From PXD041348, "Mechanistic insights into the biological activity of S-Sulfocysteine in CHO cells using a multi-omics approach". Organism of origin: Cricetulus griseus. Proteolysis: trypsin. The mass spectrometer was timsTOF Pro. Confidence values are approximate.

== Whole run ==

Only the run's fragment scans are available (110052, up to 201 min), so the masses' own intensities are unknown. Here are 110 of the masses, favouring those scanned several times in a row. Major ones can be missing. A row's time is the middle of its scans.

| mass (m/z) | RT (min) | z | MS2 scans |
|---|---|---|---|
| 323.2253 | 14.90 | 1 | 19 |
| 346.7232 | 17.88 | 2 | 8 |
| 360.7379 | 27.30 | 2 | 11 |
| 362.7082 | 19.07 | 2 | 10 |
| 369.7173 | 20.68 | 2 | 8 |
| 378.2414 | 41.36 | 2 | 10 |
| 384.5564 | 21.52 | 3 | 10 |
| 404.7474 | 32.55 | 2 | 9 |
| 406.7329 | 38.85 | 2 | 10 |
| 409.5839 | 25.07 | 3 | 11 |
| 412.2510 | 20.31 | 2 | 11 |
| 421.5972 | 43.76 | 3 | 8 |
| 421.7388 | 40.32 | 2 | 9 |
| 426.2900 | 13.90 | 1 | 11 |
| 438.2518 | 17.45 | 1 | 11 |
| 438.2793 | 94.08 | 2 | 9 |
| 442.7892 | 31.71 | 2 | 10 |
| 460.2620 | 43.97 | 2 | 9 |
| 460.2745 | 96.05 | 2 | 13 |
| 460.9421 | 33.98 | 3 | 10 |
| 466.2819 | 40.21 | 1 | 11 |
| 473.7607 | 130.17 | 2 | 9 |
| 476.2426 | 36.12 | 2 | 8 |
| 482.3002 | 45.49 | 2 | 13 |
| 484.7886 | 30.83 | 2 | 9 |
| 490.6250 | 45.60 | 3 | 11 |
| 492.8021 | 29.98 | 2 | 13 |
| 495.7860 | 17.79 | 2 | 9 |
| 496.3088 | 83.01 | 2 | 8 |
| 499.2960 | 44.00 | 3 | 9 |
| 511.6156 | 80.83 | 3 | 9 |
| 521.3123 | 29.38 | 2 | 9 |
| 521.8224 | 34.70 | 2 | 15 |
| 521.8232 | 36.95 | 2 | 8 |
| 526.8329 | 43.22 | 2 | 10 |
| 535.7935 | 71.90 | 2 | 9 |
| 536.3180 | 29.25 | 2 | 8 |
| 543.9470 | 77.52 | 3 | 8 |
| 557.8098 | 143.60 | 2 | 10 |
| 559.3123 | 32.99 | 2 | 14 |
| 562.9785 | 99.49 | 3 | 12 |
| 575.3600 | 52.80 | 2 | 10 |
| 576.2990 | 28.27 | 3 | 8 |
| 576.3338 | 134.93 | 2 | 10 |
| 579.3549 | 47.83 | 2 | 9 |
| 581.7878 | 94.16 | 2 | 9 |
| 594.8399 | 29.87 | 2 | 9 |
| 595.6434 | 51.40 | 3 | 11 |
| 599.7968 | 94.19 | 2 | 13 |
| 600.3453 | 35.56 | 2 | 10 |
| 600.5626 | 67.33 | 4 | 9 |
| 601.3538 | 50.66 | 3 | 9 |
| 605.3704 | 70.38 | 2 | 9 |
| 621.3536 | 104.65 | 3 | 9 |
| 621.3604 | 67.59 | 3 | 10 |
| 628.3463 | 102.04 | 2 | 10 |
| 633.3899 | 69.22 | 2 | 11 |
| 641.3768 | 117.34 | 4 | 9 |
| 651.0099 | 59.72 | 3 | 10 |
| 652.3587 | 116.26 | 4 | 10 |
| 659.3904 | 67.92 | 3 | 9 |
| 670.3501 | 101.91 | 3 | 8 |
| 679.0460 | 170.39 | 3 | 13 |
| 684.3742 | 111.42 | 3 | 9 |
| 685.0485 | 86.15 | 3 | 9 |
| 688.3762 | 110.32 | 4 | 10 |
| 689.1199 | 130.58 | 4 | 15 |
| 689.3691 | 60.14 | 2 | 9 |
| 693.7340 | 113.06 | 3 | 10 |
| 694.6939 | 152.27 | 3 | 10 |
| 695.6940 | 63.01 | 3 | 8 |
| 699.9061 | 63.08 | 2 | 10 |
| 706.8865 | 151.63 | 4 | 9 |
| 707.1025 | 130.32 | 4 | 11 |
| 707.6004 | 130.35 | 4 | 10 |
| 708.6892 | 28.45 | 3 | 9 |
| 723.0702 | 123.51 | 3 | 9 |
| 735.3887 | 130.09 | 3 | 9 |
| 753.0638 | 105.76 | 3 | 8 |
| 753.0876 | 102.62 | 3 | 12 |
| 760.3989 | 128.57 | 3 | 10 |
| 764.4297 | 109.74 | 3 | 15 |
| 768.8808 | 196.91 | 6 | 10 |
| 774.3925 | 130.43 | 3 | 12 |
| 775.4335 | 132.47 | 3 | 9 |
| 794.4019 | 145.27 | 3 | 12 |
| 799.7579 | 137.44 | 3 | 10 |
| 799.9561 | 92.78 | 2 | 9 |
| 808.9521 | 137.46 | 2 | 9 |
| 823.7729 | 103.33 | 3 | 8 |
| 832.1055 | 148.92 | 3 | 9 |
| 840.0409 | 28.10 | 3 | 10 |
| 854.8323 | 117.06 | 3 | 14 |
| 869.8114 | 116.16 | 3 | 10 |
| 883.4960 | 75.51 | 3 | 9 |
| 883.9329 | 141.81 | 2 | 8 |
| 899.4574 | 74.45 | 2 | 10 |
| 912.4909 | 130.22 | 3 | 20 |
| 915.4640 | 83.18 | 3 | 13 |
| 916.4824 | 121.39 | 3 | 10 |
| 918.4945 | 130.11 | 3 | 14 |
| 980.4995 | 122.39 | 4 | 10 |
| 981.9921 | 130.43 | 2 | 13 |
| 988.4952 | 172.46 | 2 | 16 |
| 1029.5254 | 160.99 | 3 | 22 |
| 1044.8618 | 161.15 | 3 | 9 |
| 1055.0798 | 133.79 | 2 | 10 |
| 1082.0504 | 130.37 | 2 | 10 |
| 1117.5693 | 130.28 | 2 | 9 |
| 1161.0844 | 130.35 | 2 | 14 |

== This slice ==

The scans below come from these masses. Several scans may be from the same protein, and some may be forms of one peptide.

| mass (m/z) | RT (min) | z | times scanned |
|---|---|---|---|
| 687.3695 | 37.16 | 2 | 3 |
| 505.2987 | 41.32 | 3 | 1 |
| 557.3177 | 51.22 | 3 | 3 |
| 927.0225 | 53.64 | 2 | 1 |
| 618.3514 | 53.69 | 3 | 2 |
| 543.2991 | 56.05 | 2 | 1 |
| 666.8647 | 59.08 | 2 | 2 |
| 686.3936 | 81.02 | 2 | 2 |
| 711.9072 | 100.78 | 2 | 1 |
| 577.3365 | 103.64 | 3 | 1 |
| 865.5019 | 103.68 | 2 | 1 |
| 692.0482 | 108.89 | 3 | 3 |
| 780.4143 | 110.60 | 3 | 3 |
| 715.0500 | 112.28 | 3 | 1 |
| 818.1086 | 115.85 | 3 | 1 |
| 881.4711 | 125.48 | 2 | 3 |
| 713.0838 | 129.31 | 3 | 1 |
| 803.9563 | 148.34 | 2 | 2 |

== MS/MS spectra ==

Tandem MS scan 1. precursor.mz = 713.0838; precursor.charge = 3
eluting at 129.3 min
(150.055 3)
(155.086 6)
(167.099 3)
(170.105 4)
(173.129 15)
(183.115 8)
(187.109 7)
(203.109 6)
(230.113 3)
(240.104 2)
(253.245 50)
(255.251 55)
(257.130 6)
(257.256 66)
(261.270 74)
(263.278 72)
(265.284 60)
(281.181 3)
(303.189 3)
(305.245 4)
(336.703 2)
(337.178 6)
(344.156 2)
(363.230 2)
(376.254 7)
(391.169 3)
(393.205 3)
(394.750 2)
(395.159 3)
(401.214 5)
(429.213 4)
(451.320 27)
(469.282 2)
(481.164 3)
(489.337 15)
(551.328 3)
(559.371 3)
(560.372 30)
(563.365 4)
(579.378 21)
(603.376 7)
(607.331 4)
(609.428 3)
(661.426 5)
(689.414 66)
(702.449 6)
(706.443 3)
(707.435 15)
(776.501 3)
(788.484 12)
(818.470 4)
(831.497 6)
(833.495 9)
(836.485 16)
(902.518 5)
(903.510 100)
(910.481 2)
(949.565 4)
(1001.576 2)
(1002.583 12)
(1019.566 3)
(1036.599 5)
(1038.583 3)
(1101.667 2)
Proposed peptide: [TMTpro]-ALAEVDVVSLEQQK[TMTpro] (almost certain)
Annotated peaks: 376.254 b1, 451.320 y1, 489.337 b2, 560.372 b3, 579.378 y2, 689.414 b4, 707.435 y3, 788.484 b5, 818.470 y4-H2O, 836.485 y4, 903.510 b6, 949.565 y5, 1002.583 b7, 1019.566 y6-NH3, 1036.599 y6

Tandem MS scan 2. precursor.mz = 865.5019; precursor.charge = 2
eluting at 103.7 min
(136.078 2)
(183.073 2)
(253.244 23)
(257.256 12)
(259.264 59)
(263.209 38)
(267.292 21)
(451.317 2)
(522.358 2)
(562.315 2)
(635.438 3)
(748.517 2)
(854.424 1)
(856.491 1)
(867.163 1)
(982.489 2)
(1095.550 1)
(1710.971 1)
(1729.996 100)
Proposed peptide: [TMTpro]-QEYEQLIAK[TMTpro] (highly likely)
Annotated peaks: 136.078 imm(Y), 451.317 y1, 522.358 y2, 562.315 b2, 635.438 y3, 748.517 y4, 854.424 b4, 856.491 precursor-H2O^2+, 982.489 b5, 1095.550 b6, 1729.996 precursor

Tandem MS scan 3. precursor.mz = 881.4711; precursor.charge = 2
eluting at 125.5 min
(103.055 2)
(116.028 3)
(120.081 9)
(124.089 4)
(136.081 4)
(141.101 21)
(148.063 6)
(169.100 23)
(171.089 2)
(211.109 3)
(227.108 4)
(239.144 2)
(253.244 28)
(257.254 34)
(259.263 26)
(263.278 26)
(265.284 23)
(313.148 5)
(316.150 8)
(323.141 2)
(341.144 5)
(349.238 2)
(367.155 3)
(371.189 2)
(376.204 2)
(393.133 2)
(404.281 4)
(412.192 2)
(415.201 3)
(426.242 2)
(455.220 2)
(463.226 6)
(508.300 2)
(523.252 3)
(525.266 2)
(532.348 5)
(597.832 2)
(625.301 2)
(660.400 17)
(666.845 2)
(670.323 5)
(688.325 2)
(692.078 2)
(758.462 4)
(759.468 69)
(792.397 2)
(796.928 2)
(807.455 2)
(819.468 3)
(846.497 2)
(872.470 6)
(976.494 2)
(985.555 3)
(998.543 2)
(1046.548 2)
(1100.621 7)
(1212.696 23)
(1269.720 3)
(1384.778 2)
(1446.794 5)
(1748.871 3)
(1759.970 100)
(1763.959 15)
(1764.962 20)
Proposed peptide: [TMTpro]-VQQVPENISFPAE (almost certain)
Annotated peaks: 120.081 imm(F), 148.063 y1, 316.150 y3, 341.144 internal-PEN, 404.281 b1, 463.226 y4, 532.348 b2, 660.400 b3, 759.468 b4, 872.470 precursor-H2O^2+, 985.555 b6, 1212.696 b8, 1446.794 b10

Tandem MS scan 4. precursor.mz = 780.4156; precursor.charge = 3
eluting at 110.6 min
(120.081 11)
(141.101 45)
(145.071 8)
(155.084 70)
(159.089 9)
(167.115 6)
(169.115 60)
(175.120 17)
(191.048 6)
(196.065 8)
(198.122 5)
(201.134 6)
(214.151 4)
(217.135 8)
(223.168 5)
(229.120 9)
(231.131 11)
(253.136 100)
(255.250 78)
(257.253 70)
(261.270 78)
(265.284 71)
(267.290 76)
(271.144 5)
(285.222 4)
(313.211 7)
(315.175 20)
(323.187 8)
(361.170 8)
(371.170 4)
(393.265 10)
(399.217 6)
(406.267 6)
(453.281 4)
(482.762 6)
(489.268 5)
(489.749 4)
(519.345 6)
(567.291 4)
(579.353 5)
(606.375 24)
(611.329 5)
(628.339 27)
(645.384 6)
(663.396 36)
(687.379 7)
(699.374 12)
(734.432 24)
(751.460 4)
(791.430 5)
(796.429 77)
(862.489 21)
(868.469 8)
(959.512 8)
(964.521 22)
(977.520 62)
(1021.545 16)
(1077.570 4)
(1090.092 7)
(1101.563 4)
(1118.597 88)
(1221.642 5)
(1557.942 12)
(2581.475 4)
Proposed peptide: [TMTpro]-TLSGAQDPFPGPAPAPVEGAR (almost certain)
Annotated peaks: 120.081 imm(F), 175.120 y1, 406.267 b1, 482.762 y10^2+, 519.345 b2, 567.291 internal-PFPGPA, 606.375 b3, 628.339 y6, 645.384 b4-H2O, 663.396 b4, 699.374 y7, 734.432 b5, 796.429 y8, 862.489 b6, 959.512 b7-H2O, 964.521 y10, 977.520 b7, 1021.545 y11, 1101.563 y12-NH3, 1118.597 y12, 1221.642 b9

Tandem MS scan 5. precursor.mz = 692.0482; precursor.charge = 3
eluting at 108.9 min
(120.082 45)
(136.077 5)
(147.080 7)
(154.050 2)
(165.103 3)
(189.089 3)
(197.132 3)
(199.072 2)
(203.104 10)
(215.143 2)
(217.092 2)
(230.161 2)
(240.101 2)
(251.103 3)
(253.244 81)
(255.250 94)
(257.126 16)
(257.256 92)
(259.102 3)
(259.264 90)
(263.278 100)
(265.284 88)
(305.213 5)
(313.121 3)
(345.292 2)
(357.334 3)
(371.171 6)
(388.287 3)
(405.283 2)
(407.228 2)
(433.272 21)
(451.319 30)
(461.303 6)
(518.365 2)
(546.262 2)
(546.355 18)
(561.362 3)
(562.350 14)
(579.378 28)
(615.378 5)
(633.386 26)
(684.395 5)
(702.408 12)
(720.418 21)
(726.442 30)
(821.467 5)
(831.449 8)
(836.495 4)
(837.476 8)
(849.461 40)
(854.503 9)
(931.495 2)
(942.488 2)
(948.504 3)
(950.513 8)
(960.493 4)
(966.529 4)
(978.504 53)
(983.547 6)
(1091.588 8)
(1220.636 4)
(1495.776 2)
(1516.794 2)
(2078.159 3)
Proposed peptide: [TMTpro]-QLSSEELEQFQK[TMTpro] (almost certain)
Annotated peaks: 120.082 imm(F), 305.213 tag ion, 433.272 b1, 451.319 y1, 518.365 a2, 546.355 b2, 562.350 y2-NH3, 579.378 y2, 615.378 b3-H2O, 633.386 b3, 702.408 b4-H2O, 720.418 b4, 726.442 y3, 821.467 a5, 831.449 b5-H2O, 836.495 y4-H2O, 837.476 y4-NH3, 849.461 b5, 854.503 y4, 950.513 a6, 960.493 b6-H2O, 978.504 b6, 983.547 y5, 1091.588 b7, 1220.636 b8

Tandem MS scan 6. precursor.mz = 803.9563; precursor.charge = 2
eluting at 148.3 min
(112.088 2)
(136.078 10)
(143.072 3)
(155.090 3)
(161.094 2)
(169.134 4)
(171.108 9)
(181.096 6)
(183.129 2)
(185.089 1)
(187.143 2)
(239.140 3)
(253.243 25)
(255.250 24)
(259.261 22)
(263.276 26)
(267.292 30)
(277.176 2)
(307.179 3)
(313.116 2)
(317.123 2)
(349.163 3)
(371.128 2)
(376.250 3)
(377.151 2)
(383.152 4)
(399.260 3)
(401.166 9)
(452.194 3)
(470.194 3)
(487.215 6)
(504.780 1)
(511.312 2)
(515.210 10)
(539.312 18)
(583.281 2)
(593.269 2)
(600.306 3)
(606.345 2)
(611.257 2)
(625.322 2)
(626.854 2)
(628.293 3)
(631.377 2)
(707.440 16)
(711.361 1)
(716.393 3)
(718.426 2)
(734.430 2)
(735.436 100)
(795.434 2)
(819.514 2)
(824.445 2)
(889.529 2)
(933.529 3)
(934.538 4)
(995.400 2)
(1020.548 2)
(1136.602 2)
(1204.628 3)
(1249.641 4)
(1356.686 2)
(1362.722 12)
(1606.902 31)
Proposed peptide: [TMTpro]-AYPVPTSDNILI (highly likely)
Annotated peaks: 136.078 imm(Y), 376.250 b1, 401.166 internal-PTSD, 511.312 a2, 515.210 internal-PTSDN, 539.312 b2, 628.293 internal-PTSDNI, 707.440 a4, 735.436 b4, 795.434 precursor-NH3^2+, 933.529 b6, 1249.641 b9, 1362.722 b10, 1606.902 precursor

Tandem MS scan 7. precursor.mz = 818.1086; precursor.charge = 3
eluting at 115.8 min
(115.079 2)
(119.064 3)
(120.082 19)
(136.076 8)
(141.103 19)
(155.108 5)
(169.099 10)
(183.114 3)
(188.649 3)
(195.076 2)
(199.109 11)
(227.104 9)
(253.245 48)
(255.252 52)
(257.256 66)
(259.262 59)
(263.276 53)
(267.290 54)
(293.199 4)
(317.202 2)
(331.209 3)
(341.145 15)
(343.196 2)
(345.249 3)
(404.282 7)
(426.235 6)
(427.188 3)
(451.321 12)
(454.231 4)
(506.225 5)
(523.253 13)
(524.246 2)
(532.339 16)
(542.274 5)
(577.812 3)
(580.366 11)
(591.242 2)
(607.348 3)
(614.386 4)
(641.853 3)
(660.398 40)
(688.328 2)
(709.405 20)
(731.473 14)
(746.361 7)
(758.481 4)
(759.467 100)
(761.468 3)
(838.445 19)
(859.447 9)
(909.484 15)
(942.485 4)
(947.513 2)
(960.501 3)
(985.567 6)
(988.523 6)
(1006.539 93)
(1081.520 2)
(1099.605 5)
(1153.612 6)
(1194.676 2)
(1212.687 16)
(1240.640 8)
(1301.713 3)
Relative to scan 3, the neutral mass is about 690.38 Da heavier. Shared peaks include that scan's b1, b2, b3, b4, b6 and b8. Shifted by that mass: scan 3's y1 to 838.445 (y4 here), y3 to 1006.539 (y6 here), y4 to 1153.612 (y7 here).
Proposed peptide: [TMTpro]-VQQVPENISFPAEEEK[TMTpro] (almost certain)
Annotated peaks: 120.082 imm(F), 141.103 internal-PA-CO, 169.099 internal-PA, 199.109 internal-PE-CO, 227.104 internal-PE, 341.145 internal-PEN, 404.282 b1, 451.321 y1, 454.231 internal-QVPE, 532.339 b2, 580.366 y2, 660.398 b3, 688.328 internal-PENISF, 709.405 y3, 731.473 a4, 759.467 b4, 838.445 y4, 909.484 y5, 985.567 b6, 988.523 y6-H2O, 1006.539 y6, 1099.605 b7, 1153.612 y7, 1194.676 b8-H2O, 1212.687 b8, 1240.640 y8

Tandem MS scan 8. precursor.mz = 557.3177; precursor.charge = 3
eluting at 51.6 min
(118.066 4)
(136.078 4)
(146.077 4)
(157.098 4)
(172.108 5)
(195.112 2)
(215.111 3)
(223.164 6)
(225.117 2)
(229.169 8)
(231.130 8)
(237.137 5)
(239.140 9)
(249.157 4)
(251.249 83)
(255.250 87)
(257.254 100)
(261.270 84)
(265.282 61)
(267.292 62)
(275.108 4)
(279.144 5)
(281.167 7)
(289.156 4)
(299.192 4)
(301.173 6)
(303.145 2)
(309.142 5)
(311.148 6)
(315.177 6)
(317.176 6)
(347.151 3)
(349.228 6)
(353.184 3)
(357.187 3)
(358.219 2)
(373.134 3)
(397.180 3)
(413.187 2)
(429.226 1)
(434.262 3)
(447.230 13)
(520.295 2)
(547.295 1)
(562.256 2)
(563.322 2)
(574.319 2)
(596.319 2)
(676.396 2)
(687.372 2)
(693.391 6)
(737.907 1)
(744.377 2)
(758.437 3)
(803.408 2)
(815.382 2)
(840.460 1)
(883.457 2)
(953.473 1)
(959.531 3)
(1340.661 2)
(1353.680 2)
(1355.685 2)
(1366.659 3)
Proposed peptide: [TMTpro]-ELEK[TMTpro]DNTGR (about even)
Annotated peaks: 215.111 y2-NH3, 315.177 y3-H2O, 429.226 y4-H2O, 434.262 b1, 447.230 y4, 562.256 y5, 676.396 b3

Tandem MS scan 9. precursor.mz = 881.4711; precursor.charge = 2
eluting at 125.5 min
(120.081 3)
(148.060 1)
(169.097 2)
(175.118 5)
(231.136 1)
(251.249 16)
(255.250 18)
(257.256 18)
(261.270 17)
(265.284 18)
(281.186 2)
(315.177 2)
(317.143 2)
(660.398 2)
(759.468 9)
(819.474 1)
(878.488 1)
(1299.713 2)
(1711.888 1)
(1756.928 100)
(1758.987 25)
Same precursor as scan 3 and at about the same time. Shared peaks include scan 3's b3, b4 and y1.
Proposed peptide: [TMTpro]-VQQVPENISFPAE (highly likely)
Annotated peaks: 120.081 imm(F), 148.060 y1, 660.398 b3, 759.468 b4, 1299.713 b9

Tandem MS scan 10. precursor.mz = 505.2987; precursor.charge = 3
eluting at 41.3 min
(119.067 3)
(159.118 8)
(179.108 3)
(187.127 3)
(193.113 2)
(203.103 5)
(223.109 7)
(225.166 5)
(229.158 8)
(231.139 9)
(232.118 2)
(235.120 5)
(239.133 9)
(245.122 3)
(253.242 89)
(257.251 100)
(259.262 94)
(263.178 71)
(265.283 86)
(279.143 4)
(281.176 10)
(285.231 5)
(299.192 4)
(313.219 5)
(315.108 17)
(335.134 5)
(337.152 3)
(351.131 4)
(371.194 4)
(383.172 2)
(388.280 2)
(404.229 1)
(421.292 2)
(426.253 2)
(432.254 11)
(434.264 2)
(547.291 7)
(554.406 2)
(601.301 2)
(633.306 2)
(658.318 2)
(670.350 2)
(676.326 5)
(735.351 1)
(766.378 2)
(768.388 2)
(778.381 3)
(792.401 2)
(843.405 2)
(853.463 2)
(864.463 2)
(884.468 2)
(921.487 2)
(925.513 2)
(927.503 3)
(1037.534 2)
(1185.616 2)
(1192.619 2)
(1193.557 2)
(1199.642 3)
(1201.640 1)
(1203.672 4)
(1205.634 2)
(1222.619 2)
Proposed peptide: [TMTpro]-K[TMTpro]TEDAVSR (highly likely)
Annotated peaks: 245.122 y2-NH3, 432.254 y4, 547.291 y5, 658.318 y6-H2O, 676.326 y6

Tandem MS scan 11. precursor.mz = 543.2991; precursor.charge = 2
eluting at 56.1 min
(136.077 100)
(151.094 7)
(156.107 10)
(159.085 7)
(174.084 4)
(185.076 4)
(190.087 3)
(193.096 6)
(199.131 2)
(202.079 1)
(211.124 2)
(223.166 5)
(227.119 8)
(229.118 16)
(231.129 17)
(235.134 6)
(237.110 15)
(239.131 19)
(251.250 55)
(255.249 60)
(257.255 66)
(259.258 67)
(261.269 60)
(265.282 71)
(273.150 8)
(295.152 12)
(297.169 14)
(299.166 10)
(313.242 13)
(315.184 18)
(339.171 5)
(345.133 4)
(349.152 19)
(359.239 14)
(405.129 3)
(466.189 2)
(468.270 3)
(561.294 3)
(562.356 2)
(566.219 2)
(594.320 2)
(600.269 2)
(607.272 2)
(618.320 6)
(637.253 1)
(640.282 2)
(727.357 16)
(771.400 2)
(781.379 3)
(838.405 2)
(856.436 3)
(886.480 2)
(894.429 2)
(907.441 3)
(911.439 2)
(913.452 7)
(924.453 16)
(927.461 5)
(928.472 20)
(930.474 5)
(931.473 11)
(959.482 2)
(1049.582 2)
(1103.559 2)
Proposed peptide: [TMTpro]-YGSDALR (highly likely)
Annotated peaks: 136.077 imm(Y), 359.239 y3, 468.270 b1, 561.294 y5, 594.320 b3-H2O, 618.320 y6, 727.357 b4

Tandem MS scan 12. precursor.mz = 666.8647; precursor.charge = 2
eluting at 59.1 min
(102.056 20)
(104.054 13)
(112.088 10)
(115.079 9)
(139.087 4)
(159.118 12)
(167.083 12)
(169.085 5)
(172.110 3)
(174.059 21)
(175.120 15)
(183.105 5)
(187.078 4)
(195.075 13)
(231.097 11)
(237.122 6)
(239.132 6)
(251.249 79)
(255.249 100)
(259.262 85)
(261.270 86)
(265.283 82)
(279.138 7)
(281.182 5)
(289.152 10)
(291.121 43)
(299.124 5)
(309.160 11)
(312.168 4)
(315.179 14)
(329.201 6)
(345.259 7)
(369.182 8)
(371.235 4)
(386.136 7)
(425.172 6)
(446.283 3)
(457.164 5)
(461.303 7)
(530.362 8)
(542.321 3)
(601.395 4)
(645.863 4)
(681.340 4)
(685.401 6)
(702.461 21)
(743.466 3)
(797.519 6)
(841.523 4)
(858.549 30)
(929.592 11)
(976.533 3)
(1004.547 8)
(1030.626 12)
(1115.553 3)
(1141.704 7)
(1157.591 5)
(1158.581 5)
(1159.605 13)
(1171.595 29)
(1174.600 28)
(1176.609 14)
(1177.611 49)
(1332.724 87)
Proposed peptide: [Acetyl]-METAPK[TMTpro]PGR (highly likely)
Annotated peaks: 102.056 imm(E), 104.054 imm(M), 112.088 imm(R-NH3), 174.059 b1, 175.120 y1, 312.168 y3-NH3, 386.136 b3-H2O, 841.523 y5-NH3, 858.549 y5, 929.592 y6, 1004.547 b6, 1030.626 y7

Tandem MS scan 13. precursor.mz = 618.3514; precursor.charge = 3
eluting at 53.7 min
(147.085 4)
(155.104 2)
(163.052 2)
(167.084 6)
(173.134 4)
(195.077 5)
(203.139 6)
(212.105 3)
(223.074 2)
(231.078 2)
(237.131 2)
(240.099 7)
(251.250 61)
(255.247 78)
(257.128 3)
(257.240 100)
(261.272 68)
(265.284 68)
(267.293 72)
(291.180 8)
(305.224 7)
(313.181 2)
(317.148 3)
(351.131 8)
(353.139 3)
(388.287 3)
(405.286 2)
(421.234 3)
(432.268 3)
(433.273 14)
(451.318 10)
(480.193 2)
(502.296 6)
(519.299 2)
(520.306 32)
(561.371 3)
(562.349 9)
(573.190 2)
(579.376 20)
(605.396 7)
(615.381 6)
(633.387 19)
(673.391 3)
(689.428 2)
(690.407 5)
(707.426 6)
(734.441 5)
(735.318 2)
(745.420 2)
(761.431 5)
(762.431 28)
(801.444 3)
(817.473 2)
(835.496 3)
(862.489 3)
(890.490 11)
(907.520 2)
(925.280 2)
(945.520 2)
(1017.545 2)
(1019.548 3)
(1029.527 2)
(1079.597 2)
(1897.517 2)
Proposed peptide: [TMTpro]-QSLEQQQQQK[TMTpro] (almost certain)
Annotated peaks: 433.273 b1, 451.318 y1, 502.296 b2-H2O, 520.306 b2, 561.371 y2-H2O, 562.349 y2-NH3, 579.376 y2, 605.396 a3, 615.381 b3-H2O, 633.387 b3, 689.428 y3-H2O, 690.407 y3-NH3, 707.426 y3, 734.441 a4, 762.431 b4, 835.496 y4, 862.489 a5, 890.490 b5

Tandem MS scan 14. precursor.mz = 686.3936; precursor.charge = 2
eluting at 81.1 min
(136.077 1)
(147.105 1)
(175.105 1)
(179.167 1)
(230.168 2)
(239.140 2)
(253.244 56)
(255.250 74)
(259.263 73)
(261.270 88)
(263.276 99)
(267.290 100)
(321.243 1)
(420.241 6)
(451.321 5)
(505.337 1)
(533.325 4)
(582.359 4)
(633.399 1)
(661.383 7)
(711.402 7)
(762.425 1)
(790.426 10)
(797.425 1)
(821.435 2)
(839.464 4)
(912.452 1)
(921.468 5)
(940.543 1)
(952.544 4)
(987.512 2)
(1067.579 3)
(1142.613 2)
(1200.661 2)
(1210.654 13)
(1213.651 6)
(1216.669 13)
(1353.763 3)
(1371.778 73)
Proposed peptide: no confident match

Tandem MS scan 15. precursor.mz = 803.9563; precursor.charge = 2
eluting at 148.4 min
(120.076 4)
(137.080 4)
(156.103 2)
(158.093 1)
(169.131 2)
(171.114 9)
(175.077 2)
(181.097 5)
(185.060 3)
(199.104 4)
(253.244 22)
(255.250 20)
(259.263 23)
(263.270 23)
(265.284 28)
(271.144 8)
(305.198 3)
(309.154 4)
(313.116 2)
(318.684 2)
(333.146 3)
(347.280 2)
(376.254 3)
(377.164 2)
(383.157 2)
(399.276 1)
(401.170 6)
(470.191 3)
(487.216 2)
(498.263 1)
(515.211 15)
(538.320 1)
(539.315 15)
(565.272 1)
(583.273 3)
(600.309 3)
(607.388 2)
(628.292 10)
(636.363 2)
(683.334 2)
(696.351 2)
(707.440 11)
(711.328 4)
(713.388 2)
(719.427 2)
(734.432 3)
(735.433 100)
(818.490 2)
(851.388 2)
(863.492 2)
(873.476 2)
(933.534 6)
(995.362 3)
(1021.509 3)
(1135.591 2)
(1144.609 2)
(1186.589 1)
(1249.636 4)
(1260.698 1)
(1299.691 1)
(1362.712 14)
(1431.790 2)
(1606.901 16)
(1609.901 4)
The same precursor as scan 6 and at about the same time. The peaks in common include that scan's b1, b2, b4, b6, b9 and b10.
Proposed peptide: [TMTpro]-AYPVPTSDNILI (almost certain)
Annotated peaks: 376.254 b1, 515.211 internal-PTSDN, 539.315 b2, 628.292 internal-PTSDNI, 636.363 b3, 707.440 a4, 735.433 b4, 933.534 b6, 1135.591 b8, 1249.636 b9, 1362.712 b10, 1606.901 precursor

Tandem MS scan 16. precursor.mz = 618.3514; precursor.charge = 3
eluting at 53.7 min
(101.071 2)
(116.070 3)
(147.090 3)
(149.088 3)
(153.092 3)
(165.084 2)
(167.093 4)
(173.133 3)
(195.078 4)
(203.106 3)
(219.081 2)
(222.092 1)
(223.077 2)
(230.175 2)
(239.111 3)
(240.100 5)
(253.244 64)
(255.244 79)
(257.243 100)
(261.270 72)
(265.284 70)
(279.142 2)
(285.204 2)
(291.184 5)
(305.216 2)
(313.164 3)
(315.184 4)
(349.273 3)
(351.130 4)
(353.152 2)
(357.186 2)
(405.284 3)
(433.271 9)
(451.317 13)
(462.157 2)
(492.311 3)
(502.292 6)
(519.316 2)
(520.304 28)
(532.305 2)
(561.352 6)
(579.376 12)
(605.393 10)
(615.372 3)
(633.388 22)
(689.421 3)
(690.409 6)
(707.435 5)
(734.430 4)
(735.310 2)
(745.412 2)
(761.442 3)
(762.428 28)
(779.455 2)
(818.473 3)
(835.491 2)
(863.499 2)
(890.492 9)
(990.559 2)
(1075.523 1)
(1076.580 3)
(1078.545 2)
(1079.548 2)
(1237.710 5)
The same precursor as scan 13 and at about the same time. Recurring here: that scan's b2, b3, b4, b5, y1, y2, y3 and y4.
Proposed peptide: [TMTpro]-QSLEQQQQQK[TMTpro] (almost certain)
Annotated peaks: 101.071 imm(Q), 433.271 b1, 451.317 y1, 492.311 a2, 502.292 b2-H2O, 520.304 b2, 579.376 y2, 605.393 a3, 615.372 b3-H2O, 633.388 b3, 689.421 y3-H2O, 690.409 y3-NH3, 707.435 y3, 734.430 a4, 762.428 b4, 818.473 y4-NH3, 835.491 y4, 890.492 b5

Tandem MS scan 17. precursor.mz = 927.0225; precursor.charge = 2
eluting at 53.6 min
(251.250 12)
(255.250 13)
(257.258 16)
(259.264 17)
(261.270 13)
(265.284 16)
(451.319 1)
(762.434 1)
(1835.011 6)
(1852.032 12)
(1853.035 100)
Proposed peptide: [TMTpro]-QSLEQQQQQK[TMTpro] (about even)
Annotated peaks: 451.319 y1, 762.434 b4, 1853.035 precursor

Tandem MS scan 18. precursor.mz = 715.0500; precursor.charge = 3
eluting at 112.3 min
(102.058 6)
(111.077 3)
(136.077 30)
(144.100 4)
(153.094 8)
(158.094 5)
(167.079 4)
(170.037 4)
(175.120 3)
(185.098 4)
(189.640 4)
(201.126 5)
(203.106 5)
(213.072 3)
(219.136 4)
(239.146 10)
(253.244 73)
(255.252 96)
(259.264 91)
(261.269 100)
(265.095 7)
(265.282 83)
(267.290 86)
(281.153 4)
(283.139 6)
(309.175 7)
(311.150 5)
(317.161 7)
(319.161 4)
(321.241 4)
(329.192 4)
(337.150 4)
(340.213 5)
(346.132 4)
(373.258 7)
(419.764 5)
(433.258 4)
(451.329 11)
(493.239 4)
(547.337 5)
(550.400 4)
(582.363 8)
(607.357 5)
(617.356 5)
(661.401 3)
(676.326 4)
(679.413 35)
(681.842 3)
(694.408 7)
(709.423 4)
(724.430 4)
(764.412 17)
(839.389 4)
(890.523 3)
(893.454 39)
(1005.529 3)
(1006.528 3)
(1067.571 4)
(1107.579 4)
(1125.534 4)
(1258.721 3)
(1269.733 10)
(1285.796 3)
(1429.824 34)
Proposed peptide: [TMTpro]-TQTEEITEDIPMK[TMTpro] (highly likely)
Annotated peaks: 340.213 y3^2+, 582.363 y2, 617.356 b3-H2O, 661.401 y3-H2O, 679.413 y3, 764.412 b4, 893.454 b5, 1006.528 b6, 1107.579 b7

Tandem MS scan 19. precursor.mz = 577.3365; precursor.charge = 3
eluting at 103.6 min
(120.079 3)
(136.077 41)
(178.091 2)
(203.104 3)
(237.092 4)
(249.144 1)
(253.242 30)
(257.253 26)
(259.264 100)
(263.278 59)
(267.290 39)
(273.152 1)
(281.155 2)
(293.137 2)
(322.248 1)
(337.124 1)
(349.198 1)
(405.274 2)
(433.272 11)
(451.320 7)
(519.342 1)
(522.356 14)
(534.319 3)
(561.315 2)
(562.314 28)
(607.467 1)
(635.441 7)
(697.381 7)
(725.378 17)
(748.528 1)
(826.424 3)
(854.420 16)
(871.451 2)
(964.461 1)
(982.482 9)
Same neutral mass as scan 2, at another charge and at about the same time. Shared peaks include that scan's b2, b4, b5, y1, y2, y3 and y4.
Proposed peptide: [TMTpro]-QEYEQLIAK[TMTpro] (almost certain)
Annotated peaks: 136.077 imm(Y), 405.274 a1, 433.272 b1, 451.320 y1, 522.356 y2, 534.319 a2, 562.314 b2, 635.441 y3, 697.381 a3, 725.378 b3, 748.528 y4, 826.424 a4, 854.420 b4, 964.461 b5-H2O, 982.482 b5

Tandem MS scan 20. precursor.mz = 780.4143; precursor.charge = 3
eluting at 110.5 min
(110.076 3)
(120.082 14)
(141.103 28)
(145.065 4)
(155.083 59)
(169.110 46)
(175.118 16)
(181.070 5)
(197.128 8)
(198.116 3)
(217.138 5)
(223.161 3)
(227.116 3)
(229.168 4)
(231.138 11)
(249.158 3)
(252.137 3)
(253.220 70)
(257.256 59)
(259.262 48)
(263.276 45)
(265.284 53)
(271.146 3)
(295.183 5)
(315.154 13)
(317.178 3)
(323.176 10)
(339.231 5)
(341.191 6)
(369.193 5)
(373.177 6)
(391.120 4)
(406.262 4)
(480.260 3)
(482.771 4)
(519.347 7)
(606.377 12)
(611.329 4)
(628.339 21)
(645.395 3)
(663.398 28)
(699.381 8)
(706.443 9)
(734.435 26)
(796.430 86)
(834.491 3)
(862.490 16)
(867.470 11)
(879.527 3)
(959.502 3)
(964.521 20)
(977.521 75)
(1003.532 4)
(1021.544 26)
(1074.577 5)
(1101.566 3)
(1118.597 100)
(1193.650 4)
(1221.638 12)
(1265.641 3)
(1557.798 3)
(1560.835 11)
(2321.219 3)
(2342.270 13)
Same precursor as scan 4 and at about the same time. Shared peaks include that scan's y1, y6, y7, y8, y10, y10^2+, y11 and y12.
Proposed peptide: [TMTpro]-TLSGAQDPFPGPAPAPVEGAR (almost certain)
Annotated peaks: 120.082 imm(F), 155.083 internal-PG, 175.118 y1, 197.128 internal-PV, 341.191 y7-H2O^2+, 406.262 b1, 482.771 y10^2+, 519.347 b2, 606.377 b3, 628.339 y6, 645.395 b4-H2O, 663.398 b4, 699.381 y7, 706.443 a5, 734.435 b5, 796.430 y8, 862.490 b6, 867.470 y9, 959.502 b7-H2O, 964.521 y10, 977.521 b7, 1003.532 y11-H2O, 1021.544 y11, 1074.577 b8, 1101.566 y12-NH3, 1118.597 y12, 1193.650 a9, 1221.638 b9, 1265.641 y13

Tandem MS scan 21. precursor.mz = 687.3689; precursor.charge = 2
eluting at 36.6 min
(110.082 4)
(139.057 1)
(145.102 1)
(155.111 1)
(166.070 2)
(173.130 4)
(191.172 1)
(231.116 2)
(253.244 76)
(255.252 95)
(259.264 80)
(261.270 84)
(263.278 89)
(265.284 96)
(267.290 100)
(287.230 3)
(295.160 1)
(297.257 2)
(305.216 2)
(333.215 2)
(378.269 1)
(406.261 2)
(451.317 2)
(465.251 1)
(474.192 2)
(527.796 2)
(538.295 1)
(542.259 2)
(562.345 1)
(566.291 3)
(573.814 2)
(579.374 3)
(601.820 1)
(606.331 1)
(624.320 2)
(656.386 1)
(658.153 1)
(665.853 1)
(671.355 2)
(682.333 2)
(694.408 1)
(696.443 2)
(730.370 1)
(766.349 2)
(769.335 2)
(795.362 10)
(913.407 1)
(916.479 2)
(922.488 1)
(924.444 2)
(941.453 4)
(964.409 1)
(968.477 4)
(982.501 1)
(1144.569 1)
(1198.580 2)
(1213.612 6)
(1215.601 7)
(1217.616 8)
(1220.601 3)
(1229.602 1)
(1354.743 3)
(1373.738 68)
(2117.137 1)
Proposed peptide: [TMTpro]-TC[Carbamidomethyl]GGDQK[TMTpro] (highly likely)
Annotated peaks: 305.216 tag ion, 378.269 a1, 406.261 b1, 451.317 y1, 538.295 a2, 562.345 y2-NH3, 566.291 b2, 579.374 y2, 694.408 y3, 795.362 b5, 968.477 y6, 1373.738 precursor

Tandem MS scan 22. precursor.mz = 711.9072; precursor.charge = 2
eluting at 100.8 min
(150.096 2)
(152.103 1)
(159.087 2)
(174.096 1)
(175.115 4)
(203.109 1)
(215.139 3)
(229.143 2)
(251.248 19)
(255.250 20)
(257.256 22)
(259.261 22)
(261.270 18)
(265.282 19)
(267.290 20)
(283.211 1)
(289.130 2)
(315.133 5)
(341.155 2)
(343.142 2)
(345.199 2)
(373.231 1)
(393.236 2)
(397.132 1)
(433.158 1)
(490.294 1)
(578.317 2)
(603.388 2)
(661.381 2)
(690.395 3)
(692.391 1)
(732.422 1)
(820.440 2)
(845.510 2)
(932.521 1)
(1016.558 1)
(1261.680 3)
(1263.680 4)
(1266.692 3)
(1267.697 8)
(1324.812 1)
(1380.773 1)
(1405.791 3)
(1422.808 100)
Proposed peptide: [TMTpro]-GSELELTLTR (highly likely)
Annotated peaks: 490.294 y4, 578.317 b3, 603.388 y5, 732.422 y6, 820.440 b5, 845.510 y7, 1016.558 b7-H2O, 1422.808 precursor

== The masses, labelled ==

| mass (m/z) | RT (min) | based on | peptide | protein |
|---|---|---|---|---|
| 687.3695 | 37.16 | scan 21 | [TMTpro]-TC[Carbamidomethyl]GGDQK[TMTpro] | Phkb |
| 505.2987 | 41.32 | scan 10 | [TMTpro]-K[TMTpro]TEDAVSR | Iars1 |
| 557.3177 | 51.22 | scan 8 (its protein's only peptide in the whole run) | [TMTpro]-ELEK[TMTpro]DNTGR (uncertain) | Rnaseh2a, if the peptide is right (rests on one peptide) |
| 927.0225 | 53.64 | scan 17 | [TMTpro]-QSLEQQQQQK[TMTpro] (uncertain) | Wdr46, if the peptide is right |
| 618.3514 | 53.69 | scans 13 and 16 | [TMTpro]-QSLEQQQQQK[TMTpro] | Wdr46 |
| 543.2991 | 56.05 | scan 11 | [TMTpro]-YGSDALR | Iars1 |
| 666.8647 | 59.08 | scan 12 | [Acetyl]-METAPK[TMTpro]PGR | Wdr46 |
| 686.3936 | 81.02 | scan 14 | not assigned | - |
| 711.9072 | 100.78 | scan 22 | [TMTpro]-GSELELTLTR | Iars1 |
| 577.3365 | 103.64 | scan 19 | [TMTpro]-QEYEQLIAK[TMTpro] | KRT9 of Homo sapiens (or a close relative), a contaminant |
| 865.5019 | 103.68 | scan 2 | [TMTpro]-QEYEQLIAK[TMTpro] | KRT9 of Homo sapiens (or a close relative), a contaminant |
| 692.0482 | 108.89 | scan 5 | [TMTpro]-QLSSEELEQFQK[TMTpro] | Iars1 |
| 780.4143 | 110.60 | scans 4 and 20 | [TMTpro]-TLSGAQDPFPGPAPAPVEGAR | Wdr46 |
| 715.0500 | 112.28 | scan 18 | [TMTpro]-TQTEEITEDIPMK[TMTpro] | Iars1 |
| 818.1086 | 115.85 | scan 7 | [TMTpro]-VQQVPENISFPAEEEK[TMTpro] | Iars1 |
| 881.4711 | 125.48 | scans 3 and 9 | [TMTpro]-VQQVPENISFPAE | Iars1 |
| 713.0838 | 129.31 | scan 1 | [TMTpro]-ALAEVDVVSLEQQK[TMTpro] | Wdr46 |
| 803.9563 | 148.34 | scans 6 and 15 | [TMTpro]-AYPVPTSDNILI | Iars1 |

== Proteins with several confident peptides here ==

- Scans 1, 4, 12, 13, 16 and 20: 4 peptides of WD repeat-containing protein 46 (Wdr46, A0A9J7J6X9). These scans cover residues 1-9, 90-110, 520-533 and 583-592 of its 611 residues. Scan 17 may belong here too.
- Scans 3, 5, 6, 7, 9, 10, 11, 15, 18 and 22: 8 peptides of Isoleucine--tRNA ligase, cytoplasmic (Iars1, G3HP24). These scans cover residues 2-17, 618-624, 817-824, 918-929, 1043-1054, 1062-1071 and 1232-1244 of its 1262 residues.